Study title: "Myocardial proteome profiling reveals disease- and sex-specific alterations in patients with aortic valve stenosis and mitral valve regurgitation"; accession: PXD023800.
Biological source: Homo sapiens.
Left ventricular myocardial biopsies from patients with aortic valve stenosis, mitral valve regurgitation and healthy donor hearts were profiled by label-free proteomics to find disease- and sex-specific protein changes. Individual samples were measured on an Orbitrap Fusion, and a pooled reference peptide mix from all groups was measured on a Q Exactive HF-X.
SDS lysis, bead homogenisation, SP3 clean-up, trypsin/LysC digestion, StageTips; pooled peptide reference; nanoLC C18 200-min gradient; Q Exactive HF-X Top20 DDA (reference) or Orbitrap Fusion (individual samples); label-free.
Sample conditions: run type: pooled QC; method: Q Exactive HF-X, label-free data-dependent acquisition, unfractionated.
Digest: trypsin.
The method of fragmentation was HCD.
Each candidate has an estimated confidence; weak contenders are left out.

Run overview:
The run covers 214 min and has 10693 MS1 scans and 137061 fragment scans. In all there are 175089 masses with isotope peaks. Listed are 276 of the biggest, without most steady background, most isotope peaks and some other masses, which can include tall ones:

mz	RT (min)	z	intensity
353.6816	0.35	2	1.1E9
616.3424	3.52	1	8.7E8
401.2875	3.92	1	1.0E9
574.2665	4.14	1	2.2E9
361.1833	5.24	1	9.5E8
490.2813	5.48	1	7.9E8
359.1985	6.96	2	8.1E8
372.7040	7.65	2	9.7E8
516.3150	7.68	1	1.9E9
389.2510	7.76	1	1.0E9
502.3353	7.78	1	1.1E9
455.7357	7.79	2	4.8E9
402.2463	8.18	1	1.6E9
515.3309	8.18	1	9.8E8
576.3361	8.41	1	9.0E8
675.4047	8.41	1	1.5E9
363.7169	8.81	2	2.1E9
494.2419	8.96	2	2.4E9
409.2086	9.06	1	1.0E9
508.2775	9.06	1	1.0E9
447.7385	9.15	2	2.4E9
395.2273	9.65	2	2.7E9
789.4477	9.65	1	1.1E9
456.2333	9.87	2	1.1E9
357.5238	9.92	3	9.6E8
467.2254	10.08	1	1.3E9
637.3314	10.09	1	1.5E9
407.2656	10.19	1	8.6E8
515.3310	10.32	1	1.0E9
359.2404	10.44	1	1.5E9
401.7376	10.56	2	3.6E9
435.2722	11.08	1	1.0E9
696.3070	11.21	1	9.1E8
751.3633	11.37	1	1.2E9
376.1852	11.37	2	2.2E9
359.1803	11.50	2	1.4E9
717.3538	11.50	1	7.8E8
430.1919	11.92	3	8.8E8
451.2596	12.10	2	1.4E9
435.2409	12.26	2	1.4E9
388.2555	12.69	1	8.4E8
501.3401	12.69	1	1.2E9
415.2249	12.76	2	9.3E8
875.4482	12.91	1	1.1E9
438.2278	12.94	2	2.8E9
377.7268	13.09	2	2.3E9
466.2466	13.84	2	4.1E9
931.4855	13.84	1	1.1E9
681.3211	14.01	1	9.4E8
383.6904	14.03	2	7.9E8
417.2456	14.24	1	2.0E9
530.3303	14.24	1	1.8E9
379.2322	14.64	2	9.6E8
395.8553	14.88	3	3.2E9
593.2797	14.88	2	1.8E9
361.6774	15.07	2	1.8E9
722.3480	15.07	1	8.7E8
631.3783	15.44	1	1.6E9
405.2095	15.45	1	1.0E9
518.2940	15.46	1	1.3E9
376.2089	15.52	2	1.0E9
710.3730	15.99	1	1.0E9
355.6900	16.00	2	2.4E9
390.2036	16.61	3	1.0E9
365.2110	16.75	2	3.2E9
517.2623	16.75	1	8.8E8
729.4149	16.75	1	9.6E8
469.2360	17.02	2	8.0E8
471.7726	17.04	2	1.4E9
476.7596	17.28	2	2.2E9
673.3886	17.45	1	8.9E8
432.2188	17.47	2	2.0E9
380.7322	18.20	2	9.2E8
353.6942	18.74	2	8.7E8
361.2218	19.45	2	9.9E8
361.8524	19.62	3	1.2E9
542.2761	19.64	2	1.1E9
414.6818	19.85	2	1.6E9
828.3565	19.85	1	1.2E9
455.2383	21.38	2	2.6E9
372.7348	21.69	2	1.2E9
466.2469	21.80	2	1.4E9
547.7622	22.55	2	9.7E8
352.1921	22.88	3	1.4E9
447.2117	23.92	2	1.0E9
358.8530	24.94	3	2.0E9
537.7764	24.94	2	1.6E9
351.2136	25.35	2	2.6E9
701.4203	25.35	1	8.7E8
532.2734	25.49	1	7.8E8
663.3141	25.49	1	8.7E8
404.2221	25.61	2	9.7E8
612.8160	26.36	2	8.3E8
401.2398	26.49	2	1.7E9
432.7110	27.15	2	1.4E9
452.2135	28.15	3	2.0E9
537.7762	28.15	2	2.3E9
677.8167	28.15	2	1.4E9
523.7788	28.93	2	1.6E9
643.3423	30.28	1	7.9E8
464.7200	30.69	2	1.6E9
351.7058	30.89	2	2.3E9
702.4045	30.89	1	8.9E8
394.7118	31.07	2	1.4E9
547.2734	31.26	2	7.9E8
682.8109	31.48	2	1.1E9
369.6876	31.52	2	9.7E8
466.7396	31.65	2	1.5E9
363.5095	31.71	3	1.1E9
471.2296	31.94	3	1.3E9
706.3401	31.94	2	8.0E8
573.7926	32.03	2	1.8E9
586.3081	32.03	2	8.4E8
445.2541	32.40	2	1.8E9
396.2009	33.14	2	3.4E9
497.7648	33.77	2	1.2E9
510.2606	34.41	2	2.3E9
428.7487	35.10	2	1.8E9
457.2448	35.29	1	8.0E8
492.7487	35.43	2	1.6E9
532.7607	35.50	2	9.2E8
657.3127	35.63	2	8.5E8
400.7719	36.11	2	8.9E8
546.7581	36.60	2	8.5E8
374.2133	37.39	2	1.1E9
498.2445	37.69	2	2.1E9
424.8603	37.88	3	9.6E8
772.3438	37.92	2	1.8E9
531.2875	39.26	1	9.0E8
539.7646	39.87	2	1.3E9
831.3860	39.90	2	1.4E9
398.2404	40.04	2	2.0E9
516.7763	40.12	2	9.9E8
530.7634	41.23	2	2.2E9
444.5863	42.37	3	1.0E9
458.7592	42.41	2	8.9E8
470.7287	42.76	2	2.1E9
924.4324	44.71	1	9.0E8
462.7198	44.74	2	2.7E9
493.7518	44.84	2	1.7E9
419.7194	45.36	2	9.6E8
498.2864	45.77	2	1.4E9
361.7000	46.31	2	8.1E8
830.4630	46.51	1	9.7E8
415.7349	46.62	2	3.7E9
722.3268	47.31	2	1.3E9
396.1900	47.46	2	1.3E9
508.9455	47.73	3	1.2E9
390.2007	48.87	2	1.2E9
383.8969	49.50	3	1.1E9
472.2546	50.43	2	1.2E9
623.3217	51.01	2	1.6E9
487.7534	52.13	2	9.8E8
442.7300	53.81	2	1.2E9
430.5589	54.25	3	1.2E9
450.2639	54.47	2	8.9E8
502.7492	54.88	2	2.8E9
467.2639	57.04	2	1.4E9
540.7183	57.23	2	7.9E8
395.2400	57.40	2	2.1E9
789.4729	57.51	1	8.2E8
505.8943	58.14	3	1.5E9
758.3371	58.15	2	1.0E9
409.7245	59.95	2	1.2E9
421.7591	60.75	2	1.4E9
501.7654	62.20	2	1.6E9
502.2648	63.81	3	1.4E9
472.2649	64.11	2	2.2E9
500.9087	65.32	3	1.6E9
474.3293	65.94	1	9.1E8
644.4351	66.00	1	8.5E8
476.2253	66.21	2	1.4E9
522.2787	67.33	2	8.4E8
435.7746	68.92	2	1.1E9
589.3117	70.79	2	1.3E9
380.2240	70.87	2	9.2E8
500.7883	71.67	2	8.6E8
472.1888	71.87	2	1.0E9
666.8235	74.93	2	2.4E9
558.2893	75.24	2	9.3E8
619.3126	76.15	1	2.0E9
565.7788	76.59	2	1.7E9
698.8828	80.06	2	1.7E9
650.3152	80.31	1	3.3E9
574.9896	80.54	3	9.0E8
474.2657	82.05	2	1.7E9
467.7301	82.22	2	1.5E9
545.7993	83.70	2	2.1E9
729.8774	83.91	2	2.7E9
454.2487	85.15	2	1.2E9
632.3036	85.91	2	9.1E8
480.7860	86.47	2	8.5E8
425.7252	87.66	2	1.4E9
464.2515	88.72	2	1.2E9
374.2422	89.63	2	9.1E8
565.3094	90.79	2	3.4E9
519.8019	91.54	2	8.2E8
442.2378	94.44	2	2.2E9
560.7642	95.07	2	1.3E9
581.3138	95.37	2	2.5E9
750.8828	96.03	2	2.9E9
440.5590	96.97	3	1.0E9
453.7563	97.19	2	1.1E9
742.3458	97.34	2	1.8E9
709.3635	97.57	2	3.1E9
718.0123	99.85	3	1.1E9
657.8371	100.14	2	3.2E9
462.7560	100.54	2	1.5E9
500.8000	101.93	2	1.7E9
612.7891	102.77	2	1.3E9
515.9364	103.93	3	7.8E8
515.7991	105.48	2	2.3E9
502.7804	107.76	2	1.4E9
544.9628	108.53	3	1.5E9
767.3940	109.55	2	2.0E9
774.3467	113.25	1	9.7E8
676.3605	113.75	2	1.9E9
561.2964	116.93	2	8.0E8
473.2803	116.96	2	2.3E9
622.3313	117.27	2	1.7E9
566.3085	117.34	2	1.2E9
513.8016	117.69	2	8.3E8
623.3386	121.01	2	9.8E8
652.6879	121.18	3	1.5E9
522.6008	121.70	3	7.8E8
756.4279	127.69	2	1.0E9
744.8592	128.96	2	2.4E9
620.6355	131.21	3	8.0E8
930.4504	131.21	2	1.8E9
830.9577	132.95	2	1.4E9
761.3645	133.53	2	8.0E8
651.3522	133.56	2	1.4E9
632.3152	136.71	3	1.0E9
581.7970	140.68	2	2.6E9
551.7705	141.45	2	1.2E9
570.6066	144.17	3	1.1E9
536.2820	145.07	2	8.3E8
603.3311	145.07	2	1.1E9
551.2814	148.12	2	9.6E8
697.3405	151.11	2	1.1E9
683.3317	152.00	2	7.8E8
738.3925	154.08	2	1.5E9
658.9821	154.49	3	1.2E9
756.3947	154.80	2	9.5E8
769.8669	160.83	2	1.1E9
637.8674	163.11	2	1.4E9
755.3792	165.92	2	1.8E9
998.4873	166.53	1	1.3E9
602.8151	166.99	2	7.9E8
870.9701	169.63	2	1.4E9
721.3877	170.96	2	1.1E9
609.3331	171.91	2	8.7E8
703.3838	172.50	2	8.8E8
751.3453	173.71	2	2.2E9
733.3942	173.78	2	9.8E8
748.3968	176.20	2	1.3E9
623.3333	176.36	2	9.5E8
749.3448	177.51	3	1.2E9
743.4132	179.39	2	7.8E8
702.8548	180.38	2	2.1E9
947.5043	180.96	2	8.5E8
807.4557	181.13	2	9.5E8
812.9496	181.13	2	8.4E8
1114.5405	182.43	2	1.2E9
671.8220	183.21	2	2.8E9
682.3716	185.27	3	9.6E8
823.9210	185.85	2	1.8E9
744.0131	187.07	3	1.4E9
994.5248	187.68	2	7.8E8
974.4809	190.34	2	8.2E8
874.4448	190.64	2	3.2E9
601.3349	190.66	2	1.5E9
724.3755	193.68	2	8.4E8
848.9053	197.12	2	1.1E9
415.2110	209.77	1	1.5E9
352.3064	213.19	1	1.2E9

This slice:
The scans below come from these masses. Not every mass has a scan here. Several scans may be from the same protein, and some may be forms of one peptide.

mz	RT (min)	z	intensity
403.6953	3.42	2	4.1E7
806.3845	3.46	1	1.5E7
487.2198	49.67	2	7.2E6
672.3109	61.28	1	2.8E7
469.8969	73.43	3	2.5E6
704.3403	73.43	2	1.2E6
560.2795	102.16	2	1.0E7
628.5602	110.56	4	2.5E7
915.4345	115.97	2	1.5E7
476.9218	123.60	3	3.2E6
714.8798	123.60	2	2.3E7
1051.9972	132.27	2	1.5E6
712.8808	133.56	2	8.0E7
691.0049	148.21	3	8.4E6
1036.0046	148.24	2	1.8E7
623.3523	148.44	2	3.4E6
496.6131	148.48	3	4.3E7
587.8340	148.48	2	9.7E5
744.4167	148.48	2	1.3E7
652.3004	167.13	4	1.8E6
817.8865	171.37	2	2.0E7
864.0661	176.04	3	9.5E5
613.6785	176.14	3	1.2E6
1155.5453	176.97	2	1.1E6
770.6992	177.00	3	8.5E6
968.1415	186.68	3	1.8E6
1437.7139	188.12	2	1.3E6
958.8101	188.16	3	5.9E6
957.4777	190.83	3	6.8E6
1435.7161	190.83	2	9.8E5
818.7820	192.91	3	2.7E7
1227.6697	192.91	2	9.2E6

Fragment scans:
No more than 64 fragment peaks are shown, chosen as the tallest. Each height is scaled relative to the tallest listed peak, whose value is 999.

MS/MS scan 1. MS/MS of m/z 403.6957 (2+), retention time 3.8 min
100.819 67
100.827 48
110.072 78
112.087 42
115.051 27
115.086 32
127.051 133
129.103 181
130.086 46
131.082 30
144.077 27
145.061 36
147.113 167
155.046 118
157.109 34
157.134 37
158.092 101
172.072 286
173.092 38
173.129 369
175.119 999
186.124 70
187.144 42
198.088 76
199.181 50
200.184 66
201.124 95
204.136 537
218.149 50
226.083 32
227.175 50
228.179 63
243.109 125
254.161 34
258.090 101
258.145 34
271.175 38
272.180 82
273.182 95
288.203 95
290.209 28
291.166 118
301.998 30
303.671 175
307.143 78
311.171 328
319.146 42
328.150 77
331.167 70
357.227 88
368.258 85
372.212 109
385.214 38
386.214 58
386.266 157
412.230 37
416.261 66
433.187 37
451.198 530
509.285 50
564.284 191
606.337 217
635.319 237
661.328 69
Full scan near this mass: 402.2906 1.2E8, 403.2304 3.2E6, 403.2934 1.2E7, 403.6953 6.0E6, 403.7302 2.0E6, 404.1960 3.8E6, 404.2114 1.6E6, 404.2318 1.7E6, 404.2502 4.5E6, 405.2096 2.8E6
Matched peaks: y1-H2O = 129.103 | y1-NH3 = 130.086 | a2 = 144.077 | y1 = 147.113 | b2-NH3 = 155.046 | b2 = 172.072 | y2-H2O = 186.124 | y2 = 204.136 | b3-NH3 = 226.083 | b3 = 243.109 | y3 = 291.166 | y4-H2O = 433.187 | y4 = 451.198 | y5 = 564.284 | y6 = 635.319
Proposed sequence: GNAIC[Carbamidomethyl]SGK
Match confidence: 99%
Also possible: none close
From: Titin (TTN, Q8WZ42)

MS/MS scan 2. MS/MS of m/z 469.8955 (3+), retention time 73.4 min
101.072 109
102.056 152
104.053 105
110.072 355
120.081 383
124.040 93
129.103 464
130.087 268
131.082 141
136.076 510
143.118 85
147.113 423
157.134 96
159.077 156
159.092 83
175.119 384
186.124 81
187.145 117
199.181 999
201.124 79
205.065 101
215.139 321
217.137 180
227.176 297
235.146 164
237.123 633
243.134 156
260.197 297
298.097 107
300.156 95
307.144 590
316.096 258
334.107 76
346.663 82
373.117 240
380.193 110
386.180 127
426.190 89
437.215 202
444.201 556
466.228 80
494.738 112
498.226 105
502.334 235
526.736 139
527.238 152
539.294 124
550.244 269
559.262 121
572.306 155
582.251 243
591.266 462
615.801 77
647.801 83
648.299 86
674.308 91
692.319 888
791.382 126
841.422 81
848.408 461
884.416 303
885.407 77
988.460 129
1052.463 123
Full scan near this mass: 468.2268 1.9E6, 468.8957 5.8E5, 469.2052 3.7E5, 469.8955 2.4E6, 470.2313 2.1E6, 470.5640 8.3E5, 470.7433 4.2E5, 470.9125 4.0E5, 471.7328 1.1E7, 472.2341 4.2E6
Matched peaks: immonium E = 102.056 | immonium M = 104.053 | immonium H = 110.072 | immonium F = 120.081 | y1-H2O = 129.103 | y1-NH3 = 130.087 | y1 = 147.113 | a2 = 199.181 | internal VT = 201.124 | internal GM[Oxidation] = 205.065 | internal LE-CO = 215.139 | b2 = 227.176 | internal LE = 243.134 | internal HC[Carbamidomethyl] = 298.097 | internal LEG = 300.156 | y2 = 307.144 | internal EGM[Oxidation]-H2O = 316.096 | internal EGM[Oxidation] = 334.107 | y5^2 = 346.663 | internal TFH = 386.180 | y3-H2O = 426.190 | y3 = 444.201 | y8-CH4SO^2 = 466.228 | y9-CH4SO^2 = 494.738 | y8^2 = 498.226 | y9^2 = 526.736 | y9^2 M+1 = 527.238 | y10-H2O^2 = 582.251 | y4 = 591.266 | y11-CH4SO^2 = 615.801 | y11^2 = 647.801 | y11^2 M+1 = 648.299 | y5-H2O = 674.308 | y5 = 692.319 | y6 = 791.382 | y7 = 848.408 | y9-CH4SO = 988.460 | y9 = 1052.463
Proposed sequence: ILEGM[Oxidation]GVTFHC[Carbamidomethyl]K
Match confidence: 99%
Also possible: none close
From: Titin (TTN, Q8WZ42)

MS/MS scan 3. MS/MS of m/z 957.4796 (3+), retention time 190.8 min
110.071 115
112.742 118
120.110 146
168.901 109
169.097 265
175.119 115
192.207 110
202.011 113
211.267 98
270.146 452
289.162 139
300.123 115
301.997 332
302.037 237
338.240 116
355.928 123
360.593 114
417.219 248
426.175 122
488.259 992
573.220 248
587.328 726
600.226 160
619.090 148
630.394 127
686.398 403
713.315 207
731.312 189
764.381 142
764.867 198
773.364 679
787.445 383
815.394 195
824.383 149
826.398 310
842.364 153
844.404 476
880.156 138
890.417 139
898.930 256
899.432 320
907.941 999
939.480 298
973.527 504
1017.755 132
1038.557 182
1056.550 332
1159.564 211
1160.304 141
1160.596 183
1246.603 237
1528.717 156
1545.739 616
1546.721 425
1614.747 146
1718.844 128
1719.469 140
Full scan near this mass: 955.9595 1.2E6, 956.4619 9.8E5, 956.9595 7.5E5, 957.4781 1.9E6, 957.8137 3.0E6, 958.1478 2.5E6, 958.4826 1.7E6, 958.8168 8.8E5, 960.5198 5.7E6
Matched peaks: internal PA = 169.097 | y1 = 175.119 | internal PAT = 270.146 | y2 = 289.162 | y3 = 417.219 | y4 = 488.259 | y5 = 587.328 | b6-H2O = 600.226 | y6 = 686.398 | b7-H2O = 713.315 | b7 = 731.312 | y14-NH3^2 = 764.867 | y14^2 = 773.364 | y7 = 787.445 | y15-NH3^2 = 815.394 | b8-H2O = 826.398 | b8 = 844.404 | y17-H2O^2 = 898.930 | y17-NH3^2 = 899.432 | y17^2 = 907.941 | b9-H2O = 939.480 | y8 = 973.527 | b10-H2O = 1038.557 | b10 = 1056.550 | y10 = 1159.564 | y11 = 1246.603 | y14-NH3 = 1528.717 | y14 = 1545.739
Proposed sequence: EDGTQSLIIVPATPSDSGEWTVVAQNR
Match confidence: 99%
Also possible: none close
From: Titin (TTN, Q8WZ42)

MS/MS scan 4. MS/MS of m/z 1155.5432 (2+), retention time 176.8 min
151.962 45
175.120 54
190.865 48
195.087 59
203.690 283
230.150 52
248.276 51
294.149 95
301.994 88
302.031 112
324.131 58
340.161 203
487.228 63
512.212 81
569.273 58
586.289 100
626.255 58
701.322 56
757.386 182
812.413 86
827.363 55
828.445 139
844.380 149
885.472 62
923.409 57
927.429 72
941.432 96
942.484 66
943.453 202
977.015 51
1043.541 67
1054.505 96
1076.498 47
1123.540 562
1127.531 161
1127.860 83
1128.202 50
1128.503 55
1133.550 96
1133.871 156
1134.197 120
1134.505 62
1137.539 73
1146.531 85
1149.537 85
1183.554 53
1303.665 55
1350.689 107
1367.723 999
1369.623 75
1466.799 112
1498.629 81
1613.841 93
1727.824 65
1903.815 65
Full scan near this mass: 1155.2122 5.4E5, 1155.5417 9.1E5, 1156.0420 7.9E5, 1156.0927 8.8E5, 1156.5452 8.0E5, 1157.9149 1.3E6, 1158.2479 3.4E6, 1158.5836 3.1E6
Matched peaks: b2 = 195.087 | y2-CH4SO = 230.150 | y2 = 294.149 | b3 = 324.131 | b5 = 512.212 | y6 = 812.413 | b10-H2O = 923.409 | b10 = 941.432 | y17^2 = 943.453 | b11 = 1054.505 | p-CH4SO^2 = 1123.540 | y9 = 1127.531 | p-H2O^2 = 1146.531 | b12 = 1183.554 | y15 = 1727.824
Proposed sequence: HGETSASASLLEEADYELLM[Oxidation]K
Match confidence: 99%
Also possible: none close
From: Titin (TTN, Q8WZ42)

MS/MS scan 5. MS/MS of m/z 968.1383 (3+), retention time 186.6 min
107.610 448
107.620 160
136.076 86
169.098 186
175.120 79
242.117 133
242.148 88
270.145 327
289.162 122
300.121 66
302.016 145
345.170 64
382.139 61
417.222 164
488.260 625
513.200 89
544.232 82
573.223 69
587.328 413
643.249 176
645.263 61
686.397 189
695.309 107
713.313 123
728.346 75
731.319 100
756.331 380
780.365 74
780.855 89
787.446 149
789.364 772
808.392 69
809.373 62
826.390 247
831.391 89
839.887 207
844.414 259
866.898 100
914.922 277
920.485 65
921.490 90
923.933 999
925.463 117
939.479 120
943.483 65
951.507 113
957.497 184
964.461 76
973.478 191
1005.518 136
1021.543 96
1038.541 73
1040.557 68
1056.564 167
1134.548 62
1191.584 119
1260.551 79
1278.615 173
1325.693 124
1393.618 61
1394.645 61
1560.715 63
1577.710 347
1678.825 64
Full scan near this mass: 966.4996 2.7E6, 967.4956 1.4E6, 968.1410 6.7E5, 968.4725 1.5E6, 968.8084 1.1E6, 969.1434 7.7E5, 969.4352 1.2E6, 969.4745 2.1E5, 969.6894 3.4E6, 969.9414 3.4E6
Against scan 3, the neutral mass is about 31.98 Da heavier. Recurring here: that scan's b10, y1, y2, y3, y4, y5, y6 and y7. Moved by the same mass, divided by the ion's charge: that scan's y8 to 1005.518, y14 to 1577.710, y14^2 to 789.364, y17^2 to 923.933.
Matched peaks: internal PA = 169.098 | y1 = 175.120 | internal PAT = 270.145 | y2 = 289.162 | internal PSD = 300.121 | y3 = 417.222 | y4 = 488.260 | b5-H2O = 513.200 | y5 = 587.328 | y6 = 686.397 | b7-H2O = 713.313 | b7 = 731.319 | y14-H2O^2 = 780.365 | y14-NH3^2 = 780.855 | y7 = 787.446 | y14^2 = 789.364 | b8-H2O = 826.390 | y15^2 = 839.887 | b8 = 844.414 | y16-NH3^2 = 866.898 | y17-H2O^2 = 914.922 | y17^2 = 923.933 | b9-H2O = 939.479 | b9 = 957.497 | y18-H2O^2 = 964.461 | y18^2 = 973.478 | y8 = 1005.518 | b10-H2O = 1038.541 | b10 = 1056.564 | y9 = 1134.548 | y10 = 1191.584 | y11 = 1278.615 | b13 = 1325.693 | y12 = 1393.618 | y14-NH3 = 1560.715 | y14 = 1577.710
Proposed sequence: EDGTQSLIIVPATPSDSGEW[Dioxidation]TVVAQNR
Match confidence: 90%
Also possible: none close
From: Titin (TTN, Q8WZ42)

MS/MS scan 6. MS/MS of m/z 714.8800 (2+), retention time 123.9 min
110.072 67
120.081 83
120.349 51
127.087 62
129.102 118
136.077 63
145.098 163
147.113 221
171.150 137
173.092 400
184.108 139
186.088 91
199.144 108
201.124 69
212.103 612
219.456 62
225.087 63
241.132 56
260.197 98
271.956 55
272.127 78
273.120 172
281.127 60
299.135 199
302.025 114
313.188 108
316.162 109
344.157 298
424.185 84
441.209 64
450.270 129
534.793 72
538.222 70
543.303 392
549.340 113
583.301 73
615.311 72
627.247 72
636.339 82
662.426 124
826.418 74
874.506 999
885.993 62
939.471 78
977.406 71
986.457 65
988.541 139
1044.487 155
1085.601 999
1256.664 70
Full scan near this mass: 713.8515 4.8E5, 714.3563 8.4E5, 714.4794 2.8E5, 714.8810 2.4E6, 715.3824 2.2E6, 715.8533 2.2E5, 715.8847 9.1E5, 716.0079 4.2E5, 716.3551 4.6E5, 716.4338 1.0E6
Matched peaks: y1-H2O = 129.102 | a2 = 145.098 | y1 = 147.113 | b2 = 173.092 | b3-H2O = 212.103 | y2 = 260.197 | internal TGN = 273.120 | a4 = 316.162 | b4 = 344.157 | b5-NH3 = 424.185 | b5 = 441.209 | y3 = 450.270 | y9-NH3^2 = 534.793 | b6-NH3 = 538.222 | y9^2 = 543.303 | y4 = 549.340 | internal PDIVW[Trp->Kynurenin] = 615.311 | internal PNPDIV = 636.339 | y5 = 662.426 | y7 = 874.506 | y8 = 988.541 | y9 = 1085.601 | y11 = 1256.664
Proposed sequence: ATGNPNPDIVW[Trp->Kynurenin]LK
Match confidence: 90%
Also possible: none close
From: Titin (TTN, Q8WZ42)

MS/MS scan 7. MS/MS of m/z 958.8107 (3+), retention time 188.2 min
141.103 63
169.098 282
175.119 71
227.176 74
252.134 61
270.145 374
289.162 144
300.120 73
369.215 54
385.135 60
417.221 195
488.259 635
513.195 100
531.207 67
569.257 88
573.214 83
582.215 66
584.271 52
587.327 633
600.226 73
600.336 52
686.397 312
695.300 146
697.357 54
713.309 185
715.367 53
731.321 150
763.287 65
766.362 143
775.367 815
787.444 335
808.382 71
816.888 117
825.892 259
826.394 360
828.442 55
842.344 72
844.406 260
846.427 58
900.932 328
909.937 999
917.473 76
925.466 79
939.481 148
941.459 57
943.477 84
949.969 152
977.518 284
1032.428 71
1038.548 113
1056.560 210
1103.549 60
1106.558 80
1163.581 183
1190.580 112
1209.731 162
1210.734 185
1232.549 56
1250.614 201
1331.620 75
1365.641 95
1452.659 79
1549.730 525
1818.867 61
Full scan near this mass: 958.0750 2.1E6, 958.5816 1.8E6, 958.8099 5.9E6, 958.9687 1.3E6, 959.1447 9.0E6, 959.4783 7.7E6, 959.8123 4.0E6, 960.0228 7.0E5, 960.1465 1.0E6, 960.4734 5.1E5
Against scan 3, this peptide measures about 3.99 Da heavier. Recurring here: scan 3's b10, y1, y2, y3, y4, y5, y6 and y7. Moved by the same mass, divided by the ion's charge: scan 3's y8 to 977.518, y10 to 1163.581, y11 to 1250.614, y14 to 1549.730, y14^2 to 775.367.
Matched peaks: internal PA-CO = 141.103 | internal PA = 169.098 | y1 = 175.119 | internal LI = 227.176 | internal PAT-H2O = 252.134 | internal PAT = 270.145 | y2 = 289.162 | internal PSD = 300.120 | internal VPAT = 369.215 | b4-H2O = 385.135 | y3 = 417.221 | y4 = 488.259 | b5-H2O = 513.195 | b5 = 531.207 | internal PATPSD = 569.257 | internal PSDSGE = 573.214 | y5 = 587.327 | b6-H2O = 600.226 | y6 = 686.397 | b7-H2O = 713.309 | b7 = 731.321 | y14-H2O^2 = 766.362 | y14^2 = 775.367 | y7 = 787.444 | y15-H2O^2 = 816.888 | y15^2 = 825.892 | b8-H2O = 826.394 | b8 = 844.406 | y17-H2O^2 = 900.932 | y17^2 = 909.937 | b9-H2O = 939.481 | y8 = 977.518 | b10-H2O = 1038.548 | b10 = 1056.560 | y9 = 1106.558 | y10 = 1163.581 | y11 = 1250.614 | y12 = 1365.641 | y14 = 1549.730 | y17 = 1818.867
Proposed sequence: EDGTQSLIIVPATPSDSGEW[Trp->Kynurenin]TVVAQNR
Match confidence: 90%
Also possible: none close
From: Titin (TTN, Q8WZ42)

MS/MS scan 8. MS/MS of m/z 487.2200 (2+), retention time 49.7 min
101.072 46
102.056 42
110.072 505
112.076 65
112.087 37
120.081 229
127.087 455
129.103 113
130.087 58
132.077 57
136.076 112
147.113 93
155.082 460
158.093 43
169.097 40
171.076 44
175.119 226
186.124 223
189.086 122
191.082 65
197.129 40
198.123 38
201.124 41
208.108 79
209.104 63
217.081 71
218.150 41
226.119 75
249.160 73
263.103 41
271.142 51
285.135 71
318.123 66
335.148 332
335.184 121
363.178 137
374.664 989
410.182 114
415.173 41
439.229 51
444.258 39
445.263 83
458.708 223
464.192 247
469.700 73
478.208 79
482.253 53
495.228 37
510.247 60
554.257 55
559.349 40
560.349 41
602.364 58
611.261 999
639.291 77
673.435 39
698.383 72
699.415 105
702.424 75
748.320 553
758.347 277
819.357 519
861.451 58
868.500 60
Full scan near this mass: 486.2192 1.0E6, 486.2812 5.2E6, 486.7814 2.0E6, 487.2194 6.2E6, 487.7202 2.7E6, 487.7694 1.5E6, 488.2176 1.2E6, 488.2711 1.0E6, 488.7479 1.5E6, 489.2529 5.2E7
Matched peaks: immonium E = 102.056 | immonium H = 110.072 | immonium R-NH3 = 112.087 | immonium F = 120.081 | a2 = 127.087 | b2 = 155.082 | y1-NH3 = 158.093 | internal PA = 169.097 | y1 = 175.119 | a3 = 198.123 | b3-H2O = 208.108 | internal AH = 209.104 | b3 = 226.119 | internal HF = 285.135 | y2-NH3 = 318.123 | y2 = 335.148 | a4 = 335.184 | b4 = 363.178 | y5^2 = 374.664 | y6^2 = 410.182 | y7^2 = 458.708 | y3 = 464.192 | a5 = 482.253 | b5 = 510.247 | y4 = 611.261 | b6 = 639.291 | y5 = 748.320 | y6 = 819.357
Proposed sequence: GPAHFEC[Carbamidomethyl]R
Match confidence: 99%
Also possible: none close
From: Titin (TTN, Q8WZ42)

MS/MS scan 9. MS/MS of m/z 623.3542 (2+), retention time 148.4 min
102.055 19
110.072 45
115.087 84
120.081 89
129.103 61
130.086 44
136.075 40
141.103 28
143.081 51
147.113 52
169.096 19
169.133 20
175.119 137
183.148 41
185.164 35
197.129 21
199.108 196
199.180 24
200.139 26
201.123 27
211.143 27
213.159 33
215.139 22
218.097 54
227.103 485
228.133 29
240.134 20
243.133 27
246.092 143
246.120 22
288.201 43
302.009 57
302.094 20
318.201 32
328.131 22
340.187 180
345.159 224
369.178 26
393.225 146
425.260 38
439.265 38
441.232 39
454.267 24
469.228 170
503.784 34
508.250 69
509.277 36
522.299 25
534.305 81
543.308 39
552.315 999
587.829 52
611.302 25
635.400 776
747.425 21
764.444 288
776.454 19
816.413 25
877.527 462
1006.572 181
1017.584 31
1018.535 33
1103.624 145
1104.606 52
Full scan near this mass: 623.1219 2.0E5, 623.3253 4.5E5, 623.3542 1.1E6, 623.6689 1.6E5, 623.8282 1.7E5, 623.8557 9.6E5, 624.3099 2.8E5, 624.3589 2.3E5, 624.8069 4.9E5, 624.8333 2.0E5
Matched peaks: immonium E = 102.055 | immonium H = 110.072 | a2 = 115.087 | internal AP-CO = 141.103 | b2 = 143.081 | internal AP = 169.096 | y1 = 175.119 | internal PL-CO = 183.148 | internal PE-CO = 199.108 | internal PL = 211.143 | internal EL-CO = 215.139 | internal PE = 227.103 | b3 = 240.134 | internal EL = 243.133 | y2 = 288.201 | y5^2 = 318.201 | internal PEL = 340.187 | b4 = 369.178 | y3 = 425.260 | y7^2 = 439.265 | internal PELE = 469.228 | y8^2 = 503.784 | y9-H2O^2 = 543.308 | y9^2 = 552.315 | y10^2 = 587.829 | b6 = 611.302 | y5 = 635.400 | y6-NH3 = 747.425 | y6 = 764.444 | y7 = 877.527 | y8 = 1006.572 | y9 = 1103.624
Proposed sequence: AAPELEPLHLR
Match confidence: 99%
Also possible: none close
From: Titin (TTN, Q8WZ42)

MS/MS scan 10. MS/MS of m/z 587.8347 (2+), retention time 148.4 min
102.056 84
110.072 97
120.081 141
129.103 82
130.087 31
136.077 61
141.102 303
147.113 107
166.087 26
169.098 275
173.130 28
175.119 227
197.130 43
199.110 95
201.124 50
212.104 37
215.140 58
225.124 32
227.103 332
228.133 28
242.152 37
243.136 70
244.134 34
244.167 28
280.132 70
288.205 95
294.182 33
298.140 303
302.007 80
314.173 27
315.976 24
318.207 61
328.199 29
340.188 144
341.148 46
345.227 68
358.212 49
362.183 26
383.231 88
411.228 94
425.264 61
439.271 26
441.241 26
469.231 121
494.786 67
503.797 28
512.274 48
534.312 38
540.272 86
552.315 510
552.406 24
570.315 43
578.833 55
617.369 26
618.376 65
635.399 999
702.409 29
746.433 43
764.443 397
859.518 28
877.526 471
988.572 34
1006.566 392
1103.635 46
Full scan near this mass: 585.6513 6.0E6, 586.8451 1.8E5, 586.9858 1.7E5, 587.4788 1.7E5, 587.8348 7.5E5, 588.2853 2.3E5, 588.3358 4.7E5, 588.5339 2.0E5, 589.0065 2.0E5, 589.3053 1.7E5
Against scan 9, the neutral mass is about 71.04 Da lighter. The two peak together, so the shorter may have broken off the longer in the ion source. Shared peaks include scan 9's y5, y5^2, y6, y7, y7^2, y8, y9 and y9^2. Shifted by that mass: scan 9's b3 to 169.098 (b2 here), b4 to 298.140 (b3 here), b6 to 540.272 (b5 here).
Matched peaks: immonium E = 102.056 | immonium H = 110.072 | a2 = 141.102 | b2 = 169.098 | y1 = 175.119 | internal PE-CO = 199.110 | internal EL-CO = 215.140 | internal EL-H2O = 225.124 | internal PE = 227.103 | internal EL = 243.136 | b3-H2O = 280.132 | y2 = 288.205 | b3 = 298.140 | y5^2 = 318.207 | internal PEL = 340.188 | a4 = 383.231 | b4 = 411.228 | y3 = 425.264 | y7^2 = 439.271 | internal PELE = 469.231 | y8-H2O^2 = 494.786 | y8^2 = 503.797 | a5 = 512.274 | b5 = 540.272 | y9^2 = 552.315 | p-H2O^2 = 578.833 | y5-NH3 = 618.376 | y5 = 635.399 | y6-H2O = 746.433 | y6 = 764.443 | y7-H2O = 859.518 | y7 = 877.526 | y8-H2O = 988.572 | y8 = 1006.566 | y9 = 1103.635
Proposed sequence: APELEPLHLR
Match confidence: 99%
Also possible: none close
From: Titin (TTN, Q8WZ42)

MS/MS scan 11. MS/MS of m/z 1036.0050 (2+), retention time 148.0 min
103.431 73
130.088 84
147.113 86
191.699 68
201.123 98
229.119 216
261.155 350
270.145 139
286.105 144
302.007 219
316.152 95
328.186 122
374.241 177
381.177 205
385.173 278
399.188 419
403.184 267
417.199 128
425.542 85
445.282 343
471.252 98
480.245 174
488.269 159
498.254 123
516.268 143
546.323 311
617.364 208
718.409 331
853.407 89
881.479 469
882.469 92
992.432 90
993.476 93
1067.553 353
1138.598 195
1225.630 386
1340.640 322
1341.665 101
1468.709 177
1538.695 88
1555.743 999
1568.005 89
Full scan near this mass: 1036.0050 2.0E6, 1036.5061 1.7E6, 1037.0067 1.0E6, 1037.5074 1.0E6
Matched peaks: y1-NH3 = 130.088 | y1 = 147.113 | a2 = 201.123 | b2 = 229.119 | y2 = 261.155 | b3 = 316.152 | y3 = 374.241 | b4-H2O = 399.188 | internal DSTV = 403.184 | b4 = 417.199 | y4 = 445.282 | a5 = 488.269 | b5-H2O = 498.254 | b5 = 516.268 | y5 = 546.323 | y6 = 617.364 | y7 = 718.409 | y8 = 881.479 | y9 = 1067.553 | y10 = 1138.598 | y11 = 1225.630 | y12 = 1340.640 | y13 = 1468.709 | y14-NH3 = 1538.695 | y14 = 1555.743
Proposed sequence: IDSTVSQDSAWYTATAINK
Match confidence: 99%
Also possible: none close
From: Titin (TTN, Q8WZ42)

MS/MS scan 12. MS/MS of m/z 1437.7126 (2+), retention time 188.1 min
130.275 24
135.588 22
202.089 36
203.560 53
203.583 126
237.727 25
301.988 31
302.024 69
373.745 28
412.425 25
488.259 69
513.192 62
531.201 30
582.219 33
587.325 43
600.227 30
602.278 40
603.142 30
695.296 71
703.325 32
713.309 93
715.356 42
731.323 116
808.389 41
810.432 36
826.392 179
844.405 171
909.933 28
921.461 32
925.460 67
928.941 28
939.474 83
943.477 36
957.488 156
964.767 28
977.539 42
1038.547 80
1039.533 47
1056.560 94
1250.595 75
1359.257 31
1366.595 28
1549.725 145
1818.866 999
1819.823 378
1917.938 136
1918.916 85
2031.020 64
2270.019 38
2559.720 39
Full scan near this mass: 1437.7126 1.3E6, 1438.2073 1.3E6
Matched peaks: y4 = 488.259 | b5-H2O = 513.192 | b5 = 531.201 | y5 = 587.325 | b6-H2O = 600.227 | a7 = 703.325 | b7-H2O = 713.309 | b7 = 731.323 | b8-H2O = 826.392 | b8 = 844.405 | y17^2 = 909.933 | b9-H2O = 939.474 | b9 = 957.488 | b10-H2O = 1038.547 | b10-NH3 = 1039.533 | b10 = 1056.560 | y11 = 1250.595 | y14 = 1549.725 | y17 = 1818.866 | y18 = 1917.938 | y19 = 2031.020
Proposed sequence: EDGTQSLIIVPATPSDSGEW[Trp->Kynurenin]TVVAQNR
Match confidence: 35%
Also possible: none close
From: Titin (TTN, Q8WZ42), if the peptide is right

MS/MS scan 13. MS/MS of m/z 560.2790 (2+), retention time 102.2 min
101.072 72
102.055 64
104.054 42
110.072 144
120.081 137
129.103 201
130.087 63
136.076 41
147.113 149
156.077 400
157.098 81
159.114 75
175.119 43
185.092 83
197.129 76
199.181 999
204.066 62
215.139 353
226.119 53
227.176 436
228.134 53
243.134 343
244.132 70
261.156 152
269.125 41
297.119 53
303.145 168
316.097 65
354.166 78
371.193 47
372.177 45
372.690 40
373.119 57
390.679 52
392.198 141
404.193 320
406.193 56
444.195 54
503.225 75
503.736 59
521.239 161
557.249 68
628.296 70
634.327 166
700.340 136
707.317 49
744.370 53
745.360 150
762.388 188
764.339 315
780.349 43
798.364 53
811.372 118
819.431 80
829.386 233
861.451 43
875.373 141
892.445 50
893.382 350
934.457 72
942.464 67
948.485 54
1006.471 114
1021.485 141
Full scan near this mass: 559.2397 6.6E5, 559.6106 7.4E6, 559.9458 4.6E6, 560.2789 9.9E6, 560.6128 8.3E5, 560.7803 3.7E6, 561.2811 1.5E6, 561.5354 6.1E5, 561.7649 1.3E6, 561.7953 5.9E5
Compared with scan 2, this peptide measures about 288.12 Da lighter. The peaks in common include that scan's b2. Moved by the same mass, divided by the ion's charge: scan 2's y3 to 156.077 (y1 here), y4 to 303.145 (y2 here), y5 to 404.193 (y3 here), y8^2 to 354.166 (y6^2 here), y9 to 764.339 (y7 here).
Matched peaks: immonium E = 102.055 | immonium M = 104.054 | immonium H = 110.072 | immonium F = 120.081 | internal GV-CO = 129.103 | y1 = 156.077 | internal GV = 157.098 | a2 = 199.181 | internal LE-CO = 215.139 | b2 = 227.176 | internal LE = 243.134 | y2 = 303.145 | y6^2 = 354.166 | y3 = 404.193 | y9^2 = 503.736 | y7-CH4SO = 700.340 | y6 = 707.317 | y7 = 764.339 | y8-CH4SO = 829.386 | y8-H2O = 875.373 | y8 = 893.382 | y9-CH4SO = 942.464 | y9 = 1006.471
Proposed sequence: ILEGM[Oxidation]GVTFH
Match confidence: 99%
Also possible: none close
From: Titin (TTN, Q8WZ42)

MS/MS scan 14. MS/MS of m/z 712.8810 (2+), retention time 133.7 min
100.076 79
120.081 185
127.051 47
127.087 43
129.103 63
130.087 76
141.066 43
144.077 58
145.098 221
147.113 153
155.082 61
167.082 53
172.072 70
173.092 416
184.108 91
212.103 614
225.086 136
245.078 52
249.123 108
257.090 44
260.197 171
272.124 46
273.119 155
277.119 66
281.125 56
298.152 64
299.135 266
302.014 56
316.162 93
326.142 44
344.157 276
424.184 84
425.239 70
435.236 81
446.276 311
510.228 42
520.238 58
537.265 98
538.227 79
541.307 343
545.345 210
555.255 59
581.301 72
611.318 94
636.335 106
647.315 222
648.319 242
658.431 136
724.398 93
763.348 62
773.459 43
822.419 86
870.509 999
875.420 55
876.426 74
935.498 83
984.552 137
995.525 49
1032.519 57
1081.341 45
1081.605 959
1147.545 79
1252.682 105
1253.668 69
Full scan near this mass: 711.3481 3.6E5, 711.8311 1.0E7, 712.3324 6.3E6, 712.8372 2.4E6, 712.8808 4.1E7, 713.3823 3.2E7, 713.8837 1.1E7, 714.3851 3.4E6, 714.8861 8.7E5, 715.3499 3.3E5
Against scan 6, this peptide measures about 4.00 Da lighter. Shared peaks include scan 6's b2, b4, y1 and y2. Shifted by that mass: scan 6's y3 to 446.276, y4 to 545.345, y5 to 658.431, y7 to 870.509, y8 to 984.552.
Matched peaks: y1-H2O = 129.103 | y1-NH3 = 130.087 | internal GN-CO = 144.077 | a2 = 145.098 | y1 = 147.113 | b2-H2O = 155.082 | internal GN = 172.072 | b2 = 173.092 | b3-H2O = 212.103 | y2 = 260.197 | internal TGN = 273.119 | a4 = 316.162 | b4 = 344.157 | b5-NH3 = 424.184 | internal PDIV = 425.239 | y3 = 446.276 | internal PNPDI = 537.265 | b6-NH3 = 538.227 | y9^2 = 541.307 | y4 = 545.345 | b6 = 555.255 | internal PDIVW = 611.318 | internal PNPDIV = 636.335 | y5 = 658.431 | y6 = 773.459 | y7 = 870.509 | y8 = 984.552 | y9 = 1081.605 | b11-H2O = 1147.545
Proposed sequence: ATGNPNPDIVWLK
Match confidence: 99%
Also possible: none close
From: Titin (TTN, Q8WZ42)

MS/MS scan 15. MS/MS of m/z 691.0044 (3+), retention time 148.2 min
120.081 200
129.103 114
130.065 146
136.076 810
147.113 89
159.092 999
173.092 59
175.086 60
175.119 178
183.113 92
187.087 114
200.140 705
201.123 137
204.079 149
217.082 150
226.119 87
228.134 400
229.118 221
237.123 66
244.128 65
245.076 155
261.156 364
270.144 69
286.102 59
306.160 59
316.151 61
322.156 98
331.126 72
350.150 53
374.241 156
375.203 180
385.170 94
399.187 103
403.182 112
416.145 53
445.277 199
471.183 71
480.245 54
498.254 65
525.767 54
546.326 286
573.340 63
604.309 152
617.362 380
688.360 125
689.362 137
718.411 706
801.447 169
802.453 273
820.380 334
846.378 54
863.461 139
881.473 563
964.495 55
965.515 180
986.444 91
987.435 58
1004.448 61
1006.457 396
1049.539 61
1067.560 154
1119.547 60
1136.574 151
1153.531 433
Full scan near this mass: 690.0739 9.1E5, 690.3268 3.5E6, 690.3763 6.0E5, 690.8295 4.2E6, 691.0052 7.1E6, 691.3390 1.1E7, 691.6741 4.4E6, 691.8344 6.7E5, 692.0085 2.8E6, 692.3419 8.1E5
Same neutral mass as scan 11, in a different charge state and at about the same time. The peaks in common include that scan's y2, y3, y4, y5, y6, y7, y8 and y9.
Matched peaks: y1-H2O = 129.103 | immonium Y = 136.076 | y1 = 147.113 | immonium W = 159.092 | internal TA = 173.092 | internal IN-CO = 200.140 | a2 = 201.123 | internal IN = 228.134 | b2 = 229.118 | y2-NH3 = 244.128 | y2 = 261.156 | b3 = 316.151 | internal WY-CO = 322.156 | internal SQD = 331.126 | internal WY = 350.150 | y3 = 374.241 | b4-H2O = 399.187 | internal DSTV = 403.182 | y4 = 445.277 | b5-H2O = 498.254 | y9-NH3^2 = 525.767 | y5 = 546.326 | y11-H2O^2 = 604.309 | y6 = 617.362 | y7 = 718.411 | b8 = 846.378 | y8-H2O = 863.461 | y8 = 881.473 | b10-H2O = 986.444 | b10-NH3 = 987.435 | b10 = 1004.448 | y9-H2O = 1049.539 | y9 = 1067.560
Proposed sequence: IDSTVSQDSAWYTATAINK
Match confidence: 99%
Also possible: none close
From: Titin (TTN, Q8WZ42)

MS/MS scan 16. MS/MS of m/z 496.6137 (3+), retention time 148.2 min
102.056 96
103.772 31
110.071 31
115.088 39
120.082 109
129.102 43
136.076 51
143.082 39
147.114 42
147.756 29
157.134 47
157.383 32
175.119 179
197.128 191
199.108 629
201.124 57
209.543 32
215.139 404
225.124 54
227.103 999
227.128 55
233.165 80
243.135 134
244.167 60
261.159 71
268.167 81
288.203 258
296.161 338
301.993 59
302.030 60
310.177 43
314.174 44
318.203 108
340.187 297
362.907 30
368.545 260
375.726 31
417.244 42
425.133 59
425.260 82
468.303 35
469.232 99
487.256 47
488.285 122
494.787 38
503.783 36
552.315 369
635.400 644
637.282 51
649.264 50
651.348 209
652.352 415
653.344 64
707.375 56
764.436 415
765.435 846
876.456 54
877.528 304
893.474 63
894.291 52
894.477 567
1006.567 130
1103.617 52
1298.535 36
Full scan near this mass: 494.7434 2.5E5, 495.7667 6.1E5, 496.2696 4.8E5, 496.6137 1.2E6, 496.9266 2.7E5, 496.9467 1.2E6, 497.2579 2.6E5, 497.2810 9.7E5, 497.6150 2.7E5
Compared with scan 9, the neutral mass is about 242.13 Da heavier. The two peak together, so the shorter may have broken off the longer in the ion source. Shared peaks include that scan's y5, y5^2, y6, y7, y8, y8^2, y9 and y9^2.
Matched peaks: a1 = 102.056 | immonium H = 110.071 | y1 = 175.119 | a2 = 215.139 | b2-H2O = 225.124 | b2 = 243.135 | y4-NH3^2 = 261.159 | y2 = 288.203 | b3-H2O = 296.161 | b3 = 314.174 | y5^2 = 318.203 | internal PEL = 340.187 | y3 = 425.260 | internal PELE = 469.232 | y8-H2O^2 = 494.787 | y8^2 = 503.783 | y9^2 = 552.315 | y5 = 635.400 | y6 = 764.436 | y7 = 877.528 | y8 = 1006.567 | y9 = 1103.617
Proposed sequence: EIAAPELEPLHLR
Match confidence: 99%
Also possible: none close
From: Titin (TTN, Q8WZ42)

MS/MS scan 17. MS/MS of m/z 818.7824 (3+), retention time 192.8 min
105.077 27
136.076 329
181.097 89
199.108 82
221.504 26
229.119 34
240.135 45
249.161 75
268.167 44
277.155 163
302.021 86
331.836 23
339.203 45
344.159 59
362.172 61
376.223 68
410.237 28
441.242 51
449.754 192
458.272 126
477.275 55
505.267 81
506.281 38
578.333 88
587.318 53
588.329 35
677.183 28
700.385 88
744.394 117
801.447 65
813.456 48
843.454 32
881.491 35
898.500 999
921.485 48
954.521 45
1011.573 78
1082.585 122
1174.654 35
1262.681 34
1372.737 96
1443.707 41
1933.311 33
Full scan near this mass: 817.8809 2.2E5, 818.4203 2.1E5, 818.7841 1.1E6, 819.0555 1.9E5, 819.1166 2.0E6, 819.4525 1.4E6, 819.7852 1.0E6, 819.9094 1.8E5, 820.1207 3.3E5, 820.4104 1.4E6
Matched peaks: immonium Y = 136.076 | internal PT-H2O = 181.097 | internal PT = 199.108 | internal VE = 229.119 | internal PAA = 240.135 | a2 = 249.161 | internal PLG = 268.167 | b2 = 277.155 | internal APLG = 339.203 | internal PTY-H2O = 344.159 | internal PTY = 362.172 | b3 = 376.223 | y4-NH3 = 441.242 | y8^2 = 449.754 | y4 = 458.272 | b4 = 505.267 | y5 = 587.318 | y6 = 700.385 | b7 = 744.394 | y7 = 801.447 | y8 = 898.500 | b9 = 954.521 | y9 = 1011.573 | b11 = 1082.585 | y10 = 1174.654 | b13-H2O = 1262.681 | y12 = 1372.737
Proposed sequence: LYVEPAAPLGAPTYIPTLEPVSR
Match confidence: 99%
Also possible: none close
From: Titin (TTN, Q8WZ42)

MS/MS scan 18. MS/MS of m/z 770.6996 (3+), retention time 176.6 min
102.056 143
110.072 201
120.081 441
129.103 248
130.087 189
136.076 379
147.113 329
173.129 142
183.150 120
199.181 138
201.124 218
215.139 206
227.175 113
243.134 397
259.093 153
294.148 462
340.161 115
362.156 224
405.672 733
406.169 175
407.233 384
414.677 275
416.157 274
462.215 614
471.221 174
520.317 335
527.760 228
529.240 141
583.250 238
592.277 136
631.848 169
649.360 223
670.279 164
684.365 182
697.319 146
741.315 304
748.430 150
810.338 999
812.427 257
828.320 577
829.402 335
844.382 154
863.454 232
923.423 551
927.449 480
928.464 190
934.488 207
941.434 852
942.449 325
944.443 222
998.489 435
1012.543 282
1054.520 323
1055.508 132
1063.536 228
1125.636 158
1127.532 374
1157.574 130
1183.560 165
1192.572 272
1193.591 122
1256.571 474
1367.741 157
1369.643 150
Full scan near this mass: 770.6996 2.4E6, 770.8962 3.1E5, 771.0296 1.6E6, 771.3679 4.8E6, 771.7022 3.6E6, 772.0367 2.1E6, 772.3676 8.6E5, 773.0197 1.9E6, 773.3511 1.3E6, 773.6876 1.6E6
Same neutral mass as scan 4, in a different charge state and at about the same time. The peaks in common include scan 4's b10, b11, b12, y2, y6 and y9.
Matched peaks: immonium E = 102.056 | immonium H = 110.072 | y1-H2O = 129.103 | y1-NH3 = 130.087 | immonium Y = 136.076 | y1 = 147.113 | internal SL-CO = 173.129 | internal LL-CO = 199.181 | internal SL = 201.124 | internal LE-CO = 215.139 | internal LL = 227.175 | internal LE = 243.134 | internal EE = 259.093 | y2 = 294.148 | b8-H2O^2 = 362.156 | b9-H2O^2 = 405.672 | y3 = 407.233 | b9^2 = 414.677 | b10-H2O^2 = 462.215 | b10^2 = 471.221 | y4 = 520.317 | b11^2 = 527.760 | b6 = 583.250 | b12^2 = 592.277 | y5 = 649.360 | b7 = 670.279 | b8 = 741.315 | y6-CH4SO = 748.430 | b9-H2O = 810.338 | y6 = 812.427 | y7-CH4SO = 863.454 | b10-H2O = 923.423 | y7 = 927.449 | y8-CH4SO = 934.488 | b10 = 941.434 | y8 = 998.489 | b11 = 1054.520 | y9-CH4SO = 1063.536 | y9 = 1127.532 | b12 = 1183.560 | y10-CH4SO = 1192.572 | y10 = 1256.571 | y11 = 1369.643
Proposed sequence: HGETSASASLLEEADYELLM[Oxidation]K
Match confidence: 99%
Also possible: none close
From: Titin (TTN, Q8WZ42)

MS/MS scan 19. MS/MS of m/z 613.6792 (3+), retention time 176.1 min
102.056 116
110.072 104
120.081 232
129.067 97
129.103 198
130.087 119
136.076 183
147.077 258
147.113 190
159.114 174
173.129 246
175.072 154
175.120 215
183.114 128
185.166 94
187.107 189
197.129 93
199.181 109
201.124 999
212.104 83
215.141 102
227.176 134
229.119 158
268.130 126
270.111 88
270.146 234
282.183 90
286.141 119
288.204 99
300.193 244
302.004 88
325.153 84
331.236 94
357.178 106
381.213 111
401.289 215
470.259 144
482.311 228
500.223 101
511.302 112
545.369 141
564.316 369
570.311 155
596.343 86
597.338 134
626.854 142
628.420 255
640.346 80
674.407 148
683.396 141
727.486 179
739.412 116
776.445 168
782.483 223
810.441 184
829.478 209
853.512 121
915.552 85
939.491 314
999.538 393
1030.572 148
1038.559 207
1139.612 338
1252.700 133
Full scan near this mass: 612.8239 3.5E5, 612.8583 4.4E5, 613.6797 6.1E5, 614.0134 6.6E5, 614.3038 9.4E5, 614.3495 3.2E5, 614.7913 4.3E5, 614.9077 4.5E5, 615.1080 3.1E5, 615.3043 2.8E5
Matched peaks: immonium E = 102.056 | immonium H = 110.072 | y1-H2O = 129.103 | y1-NH3 = 130.087 | a2 = 147.077 | y1 = 147.113 | b2 = 175.072 | b3-H2O = 270.146 | internal ISV-H2O = 282.183 | internal ISV = 300.193 | b4-H2O = 357.178 | y4 = 511.302 | y10^2 = 570.311 | y11^2 = 626.854 | y5 = 640.346 | y12^2 = 683.396 | y6 = 739.412 | y14^2 = 776.445 | y7 = 810.441 | y8 = 939.491 | y9 = 1038.559 | y10 = 1139.612 | y11 = 1252.700
Proposed sequence: SSISVILTVEAVEHQVK
Match confidence: 99%
Also possible: none close
From: Titin (TTN, Q8WZ42)

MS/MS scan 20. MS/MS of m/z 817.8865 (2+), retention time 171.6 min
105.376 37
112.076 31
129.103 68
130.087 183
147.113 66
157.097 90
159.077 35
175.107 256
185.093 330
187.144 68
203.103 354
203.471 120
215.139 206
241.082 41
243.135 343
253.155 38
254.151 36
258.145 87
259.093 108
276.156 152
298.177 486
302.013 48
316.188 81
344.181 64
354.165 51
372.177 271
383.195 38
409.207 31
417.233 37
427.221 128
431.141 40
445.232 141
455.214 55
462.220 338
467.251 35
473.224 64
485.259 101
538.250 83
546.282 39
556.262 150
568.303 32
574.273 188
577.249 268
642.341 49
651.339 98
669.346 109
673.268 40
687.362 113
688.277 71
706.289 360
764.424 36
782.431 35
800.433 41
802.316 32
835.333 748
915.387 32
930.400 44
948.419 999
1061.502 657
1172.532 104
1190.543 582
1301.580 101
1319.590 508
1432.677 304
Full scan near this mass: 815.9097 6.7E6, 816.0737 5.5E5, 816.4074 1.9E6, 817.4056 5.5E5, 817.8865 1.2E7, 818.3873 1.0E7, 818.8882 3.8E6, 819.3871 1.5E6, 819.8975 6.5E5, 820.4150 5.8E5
Matched peaks: y1-H2O = 129.103 | y1-NH3 = 130.087 | y1 = 147.113 | a2 = 175.107 | b2-H2O = 185.093 | internal TL-CO = 187.144 | b2 = 203.103 | internal TL = 215.139 | internal EE-H2O = 241.082 | internal LE = 243.135 | y2-H2O = 258.145 | internal EE = 259.093 | y2 = 276.156 | b3-H2O = 298.177 | b3 = 316.188 | internal TLE = 344.181 | internal LEE-H2O = 354.165 | internal LEE = 372.177 | a4 = 417.233 | b4-H2O = 427.221 | internal EEDG = 431.141 | b4 = 445.232 | y4 = 462.220 | internal TLEE = 473.224 | internal LEEL = 485.259 | a5 = 546.282 | b5-H2O = 556.262 | b5 = 574.273 | y5 = 577.249 | b6-H2O = 669.346 | b6 = 687.362 | y6-H2O = 688.277 | y6 = 706.289 | b7-H2O = 782.431 | b7 = 800.433 | y7 = 835.333 | y8-H2O = 930.400 | y8 = 948.419 | y9 = 1061.502 | y10-H2O = 1172.532 | y10 = 1190.543 | y11-H2O = 1301.580 | y11 = 1319.590 | y12 = 1432.677
Proposed sequence: TTLEELLEEDGEEK
Match confidence: 99%
Also possible: none close
From: Titin (TTN, Q8WZ42)

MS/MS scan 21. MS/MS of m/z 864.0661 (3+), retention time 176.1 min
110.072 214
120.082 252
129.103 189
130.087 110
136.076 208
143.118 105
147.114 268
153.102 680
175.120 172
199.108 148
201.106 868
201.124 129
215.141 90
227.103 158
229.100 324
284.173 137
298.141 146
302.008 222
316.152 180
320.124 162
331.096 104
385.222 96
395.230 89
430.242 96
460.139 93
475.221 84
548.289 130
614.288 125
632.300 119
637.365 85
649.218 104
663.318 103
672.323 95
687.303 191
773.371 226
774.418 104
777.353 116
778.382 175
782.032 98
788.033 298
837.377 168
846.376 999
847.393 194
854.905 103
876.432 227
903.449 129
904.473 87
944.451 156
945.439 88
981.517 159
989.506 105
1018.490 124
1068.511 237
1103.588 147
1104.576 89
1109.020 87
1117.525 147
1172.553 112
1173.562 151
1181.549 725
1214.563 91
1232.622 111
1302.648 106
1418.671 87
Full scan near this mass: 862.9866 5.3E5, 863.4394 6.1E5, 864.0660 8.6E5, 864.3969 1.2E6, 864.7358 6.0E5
Matched peaks: immonium H = 110.072 | immonium F = 120.082 | y1-H2O = 129.103 | y1-NH3 = 130.087 | immonium Y = 136.076 | y1 = 147.114 | a2 = 201.106 | b2 = 229.100 | y2 = 284.173 | y3 = 385.222 | internal PETF = 475.221 | y4 = 548.289 | y5 = 663.318 | y6 = 777.353 | y7 = 876.432 | y15^2 = 944.451 | y8 = 989.506 | y17^2 = 1068.511 | y19-H2O^2 = 1172.553 | y19^2 = 1181.549 | y11 = 1302.648
Proposed sequence: PMPETFWFHDGQQIVNDYTHK
Match confidence: 99%
Also possible: none close
From: Titin (TTN, Q8WZ42)

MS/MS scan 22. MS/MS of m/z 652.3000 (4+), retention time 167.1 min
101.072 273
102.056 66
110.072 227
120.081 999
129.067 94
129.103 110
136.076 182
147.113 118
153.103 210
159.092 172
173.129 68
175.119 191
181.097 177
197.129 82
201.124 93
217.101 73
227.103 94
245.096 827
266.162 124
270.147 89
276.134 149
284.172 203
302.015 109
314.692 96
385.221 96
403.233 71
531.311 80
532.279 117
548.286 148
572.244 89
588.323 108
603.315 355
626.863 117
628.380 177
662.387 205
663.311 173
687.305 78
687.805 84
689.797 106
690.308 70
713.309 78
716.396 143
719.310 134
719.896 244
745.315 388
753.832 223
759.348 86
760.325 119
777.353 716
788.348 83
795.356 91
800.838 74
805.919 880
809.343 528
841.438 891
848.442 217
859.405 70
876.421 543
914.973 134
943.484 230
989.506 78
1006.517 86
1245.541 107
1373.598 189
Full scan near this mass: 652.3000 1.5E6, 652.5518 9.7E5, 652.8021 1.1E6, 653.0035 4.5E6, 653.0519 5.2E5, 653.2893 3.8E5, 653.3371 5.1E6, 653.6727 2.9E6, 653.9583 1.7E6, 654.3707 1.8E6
Relative to scan 21, this peptide measures about 15.99 Da heavier. Recurring here: scan 21's y1, y2, y3, y4, y5, y6, y7 and y8. Shifted by that mass: that scan's b2 to 245.096.
Matched peaks: immonium Q = 101.072 | immonium E = 102.056 | immonium H = 110.072 | immonium F = 120.081 | y1-H2O = 129.103 | immonium Y = 136.076 | y1 = 147.113 | immonium W = 159.092 | b2-CH4SO = 181.097 | a2 = 217.101 | internal PE = 227.103 | b2 = 245.096 | y2-H2O = 266.162 | y2 = 284.172 | y3 = 385.221 | y4 = 548.286 | b5 = 572.244 | y5 = 663.311 | b6 = 719.310 | b12^2 = 745.315 | y6-H2O = 759.348 | y6-NH3 = 760.325 | y6 = 777.353 | b13-NH3^2 = 800.838 | b13^2 = 809.343 | y7-NH3 = 859.405 | y7 = 876.421 | y8 = 989.506
Proposed sequence: PM[Oxidation]PETFWFHDGQQIVNDYTHK
Match confidence: 75%
Also possible: P[Oxidation]MPETFWFHDGQQIVNDYTHK (confidence 25%)
From: Titin (TTN, Q8WZ42)

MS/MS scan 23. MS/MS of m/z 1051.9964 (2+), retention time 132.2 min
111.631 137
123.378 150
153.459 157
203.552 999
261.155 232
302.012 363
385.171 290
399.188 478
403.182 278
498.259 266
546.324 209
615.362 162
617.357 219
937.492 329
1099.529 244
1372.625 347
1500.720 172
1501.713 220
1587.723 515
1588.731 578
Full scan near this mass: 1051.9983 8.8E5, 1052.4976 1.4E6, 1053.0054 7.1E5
Matched peaks: y2 = 261.155 | b4-H2O = 399.188 | internal DSTV = 403.182 | b5-H2O = 498.259 | y5 = 546.324 | y6 = 617.357 | y9 = 1099.529 | y12 = 1372.625 | y13 = 1500.720 | y13 M+1 = 1501.713 | y14 = 1587.723 | y14 M+1 = 1588.731
Proposed sequence: IDSTVSQDSAW[Dioxidation]YTATAINK
Match confidence: 40%
Also possible: none close
From: Titin (TTN, Q8WZ42), if the peptide is right

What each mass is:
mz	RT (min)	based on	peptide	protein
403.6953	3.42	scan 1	GNAIC[Carbamidomethyl]SGK	TTN
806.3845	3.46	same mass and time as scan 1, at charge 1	GNAIC[Carbamidomethyl]SGK	TTN
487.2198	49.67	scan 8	GPAHFEC[Carbamidomethyl]R	TTN
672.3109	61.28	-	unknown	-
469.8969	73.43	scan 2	ILEGM[Oxidation]GVTFHC[Carbamidomethyl]K	TTN
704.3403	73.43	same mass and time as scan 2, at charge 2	ILEGM[Oxidation]GVTFHC[Carbamidomethyl]K	TTN
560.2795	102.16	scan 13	ILEGM[Oxidation]GVTFH	TTN
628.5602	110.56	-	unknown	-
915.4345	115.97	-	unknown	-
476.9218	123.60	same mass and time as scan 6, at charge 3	ATGNPNPDIVW[Trp->Kynurenin]LK	TTN
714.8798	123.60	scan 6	ATGNPNPDIVW[Trp->Kynurenin]LK	TTN
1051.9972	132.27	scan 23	IDSTVSQDSAW[Dioxidation]YTATAINK (only a guess)	TTN, if the peptide is right
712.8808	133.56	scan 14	ATGNPNPDIVWLK	TTN
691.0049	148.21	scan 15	IDSTVSQDSAWYTATAINK	TTN
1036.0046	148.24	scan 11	IDSTVSQDSAWYTATAINK	TTN
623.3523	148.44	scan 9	AAPELEPLHLR	TTN
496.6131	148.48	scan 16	EIAAPELEPLHLR	TTN
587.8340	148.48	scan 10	APELEPLHLR	TTN
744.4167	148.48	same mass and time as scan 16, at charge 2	EIAAPELEPLHLR	TTN
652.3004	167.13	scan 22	PM[Oxidation]PETFWFHDGQQIVNDYTHK (site uncertain)	TTN
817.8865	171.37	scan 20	TTLEELLEEDGEEK	TTN
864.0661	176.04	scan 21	PMPETFWFHDGQQIVNDYTHK	TTN
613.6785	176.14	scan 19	SSISVILTVEAVEHQVK	TTN
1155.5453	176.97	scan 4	HGETSASASLLEEADYELLM[Oxidation]K	TTN
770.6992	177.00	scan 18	HGETSASASLLEEADYELLM[Oxidation]K	TTN
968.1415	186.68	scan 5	EDGTQSLIIVPATPSDSGEW[Dioxidation]TVVAQNR	TTN
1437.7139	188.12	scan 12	EDGTQSLIIVPATPSDSGEW[Trp->Kynurenin]TVVAQNR (only a guess)	TTN, if the peptide is right
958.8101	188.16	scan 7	EDGTQSLIIVPATPSDSGEW[Trp->Kynurenin]TVVAQNR	TTN
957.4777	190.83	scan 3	EDGTQSLIIVPATPSDSGEWTVVAQNR	TTN
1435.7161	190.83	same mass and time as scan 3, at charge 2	EDGTQSLIIVPATPSDSGEWTVVAQNR	TTN
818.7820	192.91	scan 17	LYVEPAAPLGAPTYIPTLEPVSR	TTN
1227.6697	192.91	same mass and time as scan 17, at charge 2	LYVEPAAPLGAPTYIPTLEPVSR	TTN

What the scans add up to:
- Scans 1, 2, 3, 4, 5, 6, 7, 8, 9, 10, 11, 13, 14, 15, 16, 17, 18, 19, 20, 21 and 22: 15 peptides of Titin (TTN, Q8WZ42). These scans cover residues 1162-1182, 1265-1278, 1302-1313, 1371-1401, 1484-1504, 1509-1535, 1539-1555, 1579-1591, 1617-1635, 1671-1683 and 1718-1725 of its 34350 residues. Scans 12 and 23 may belong here too.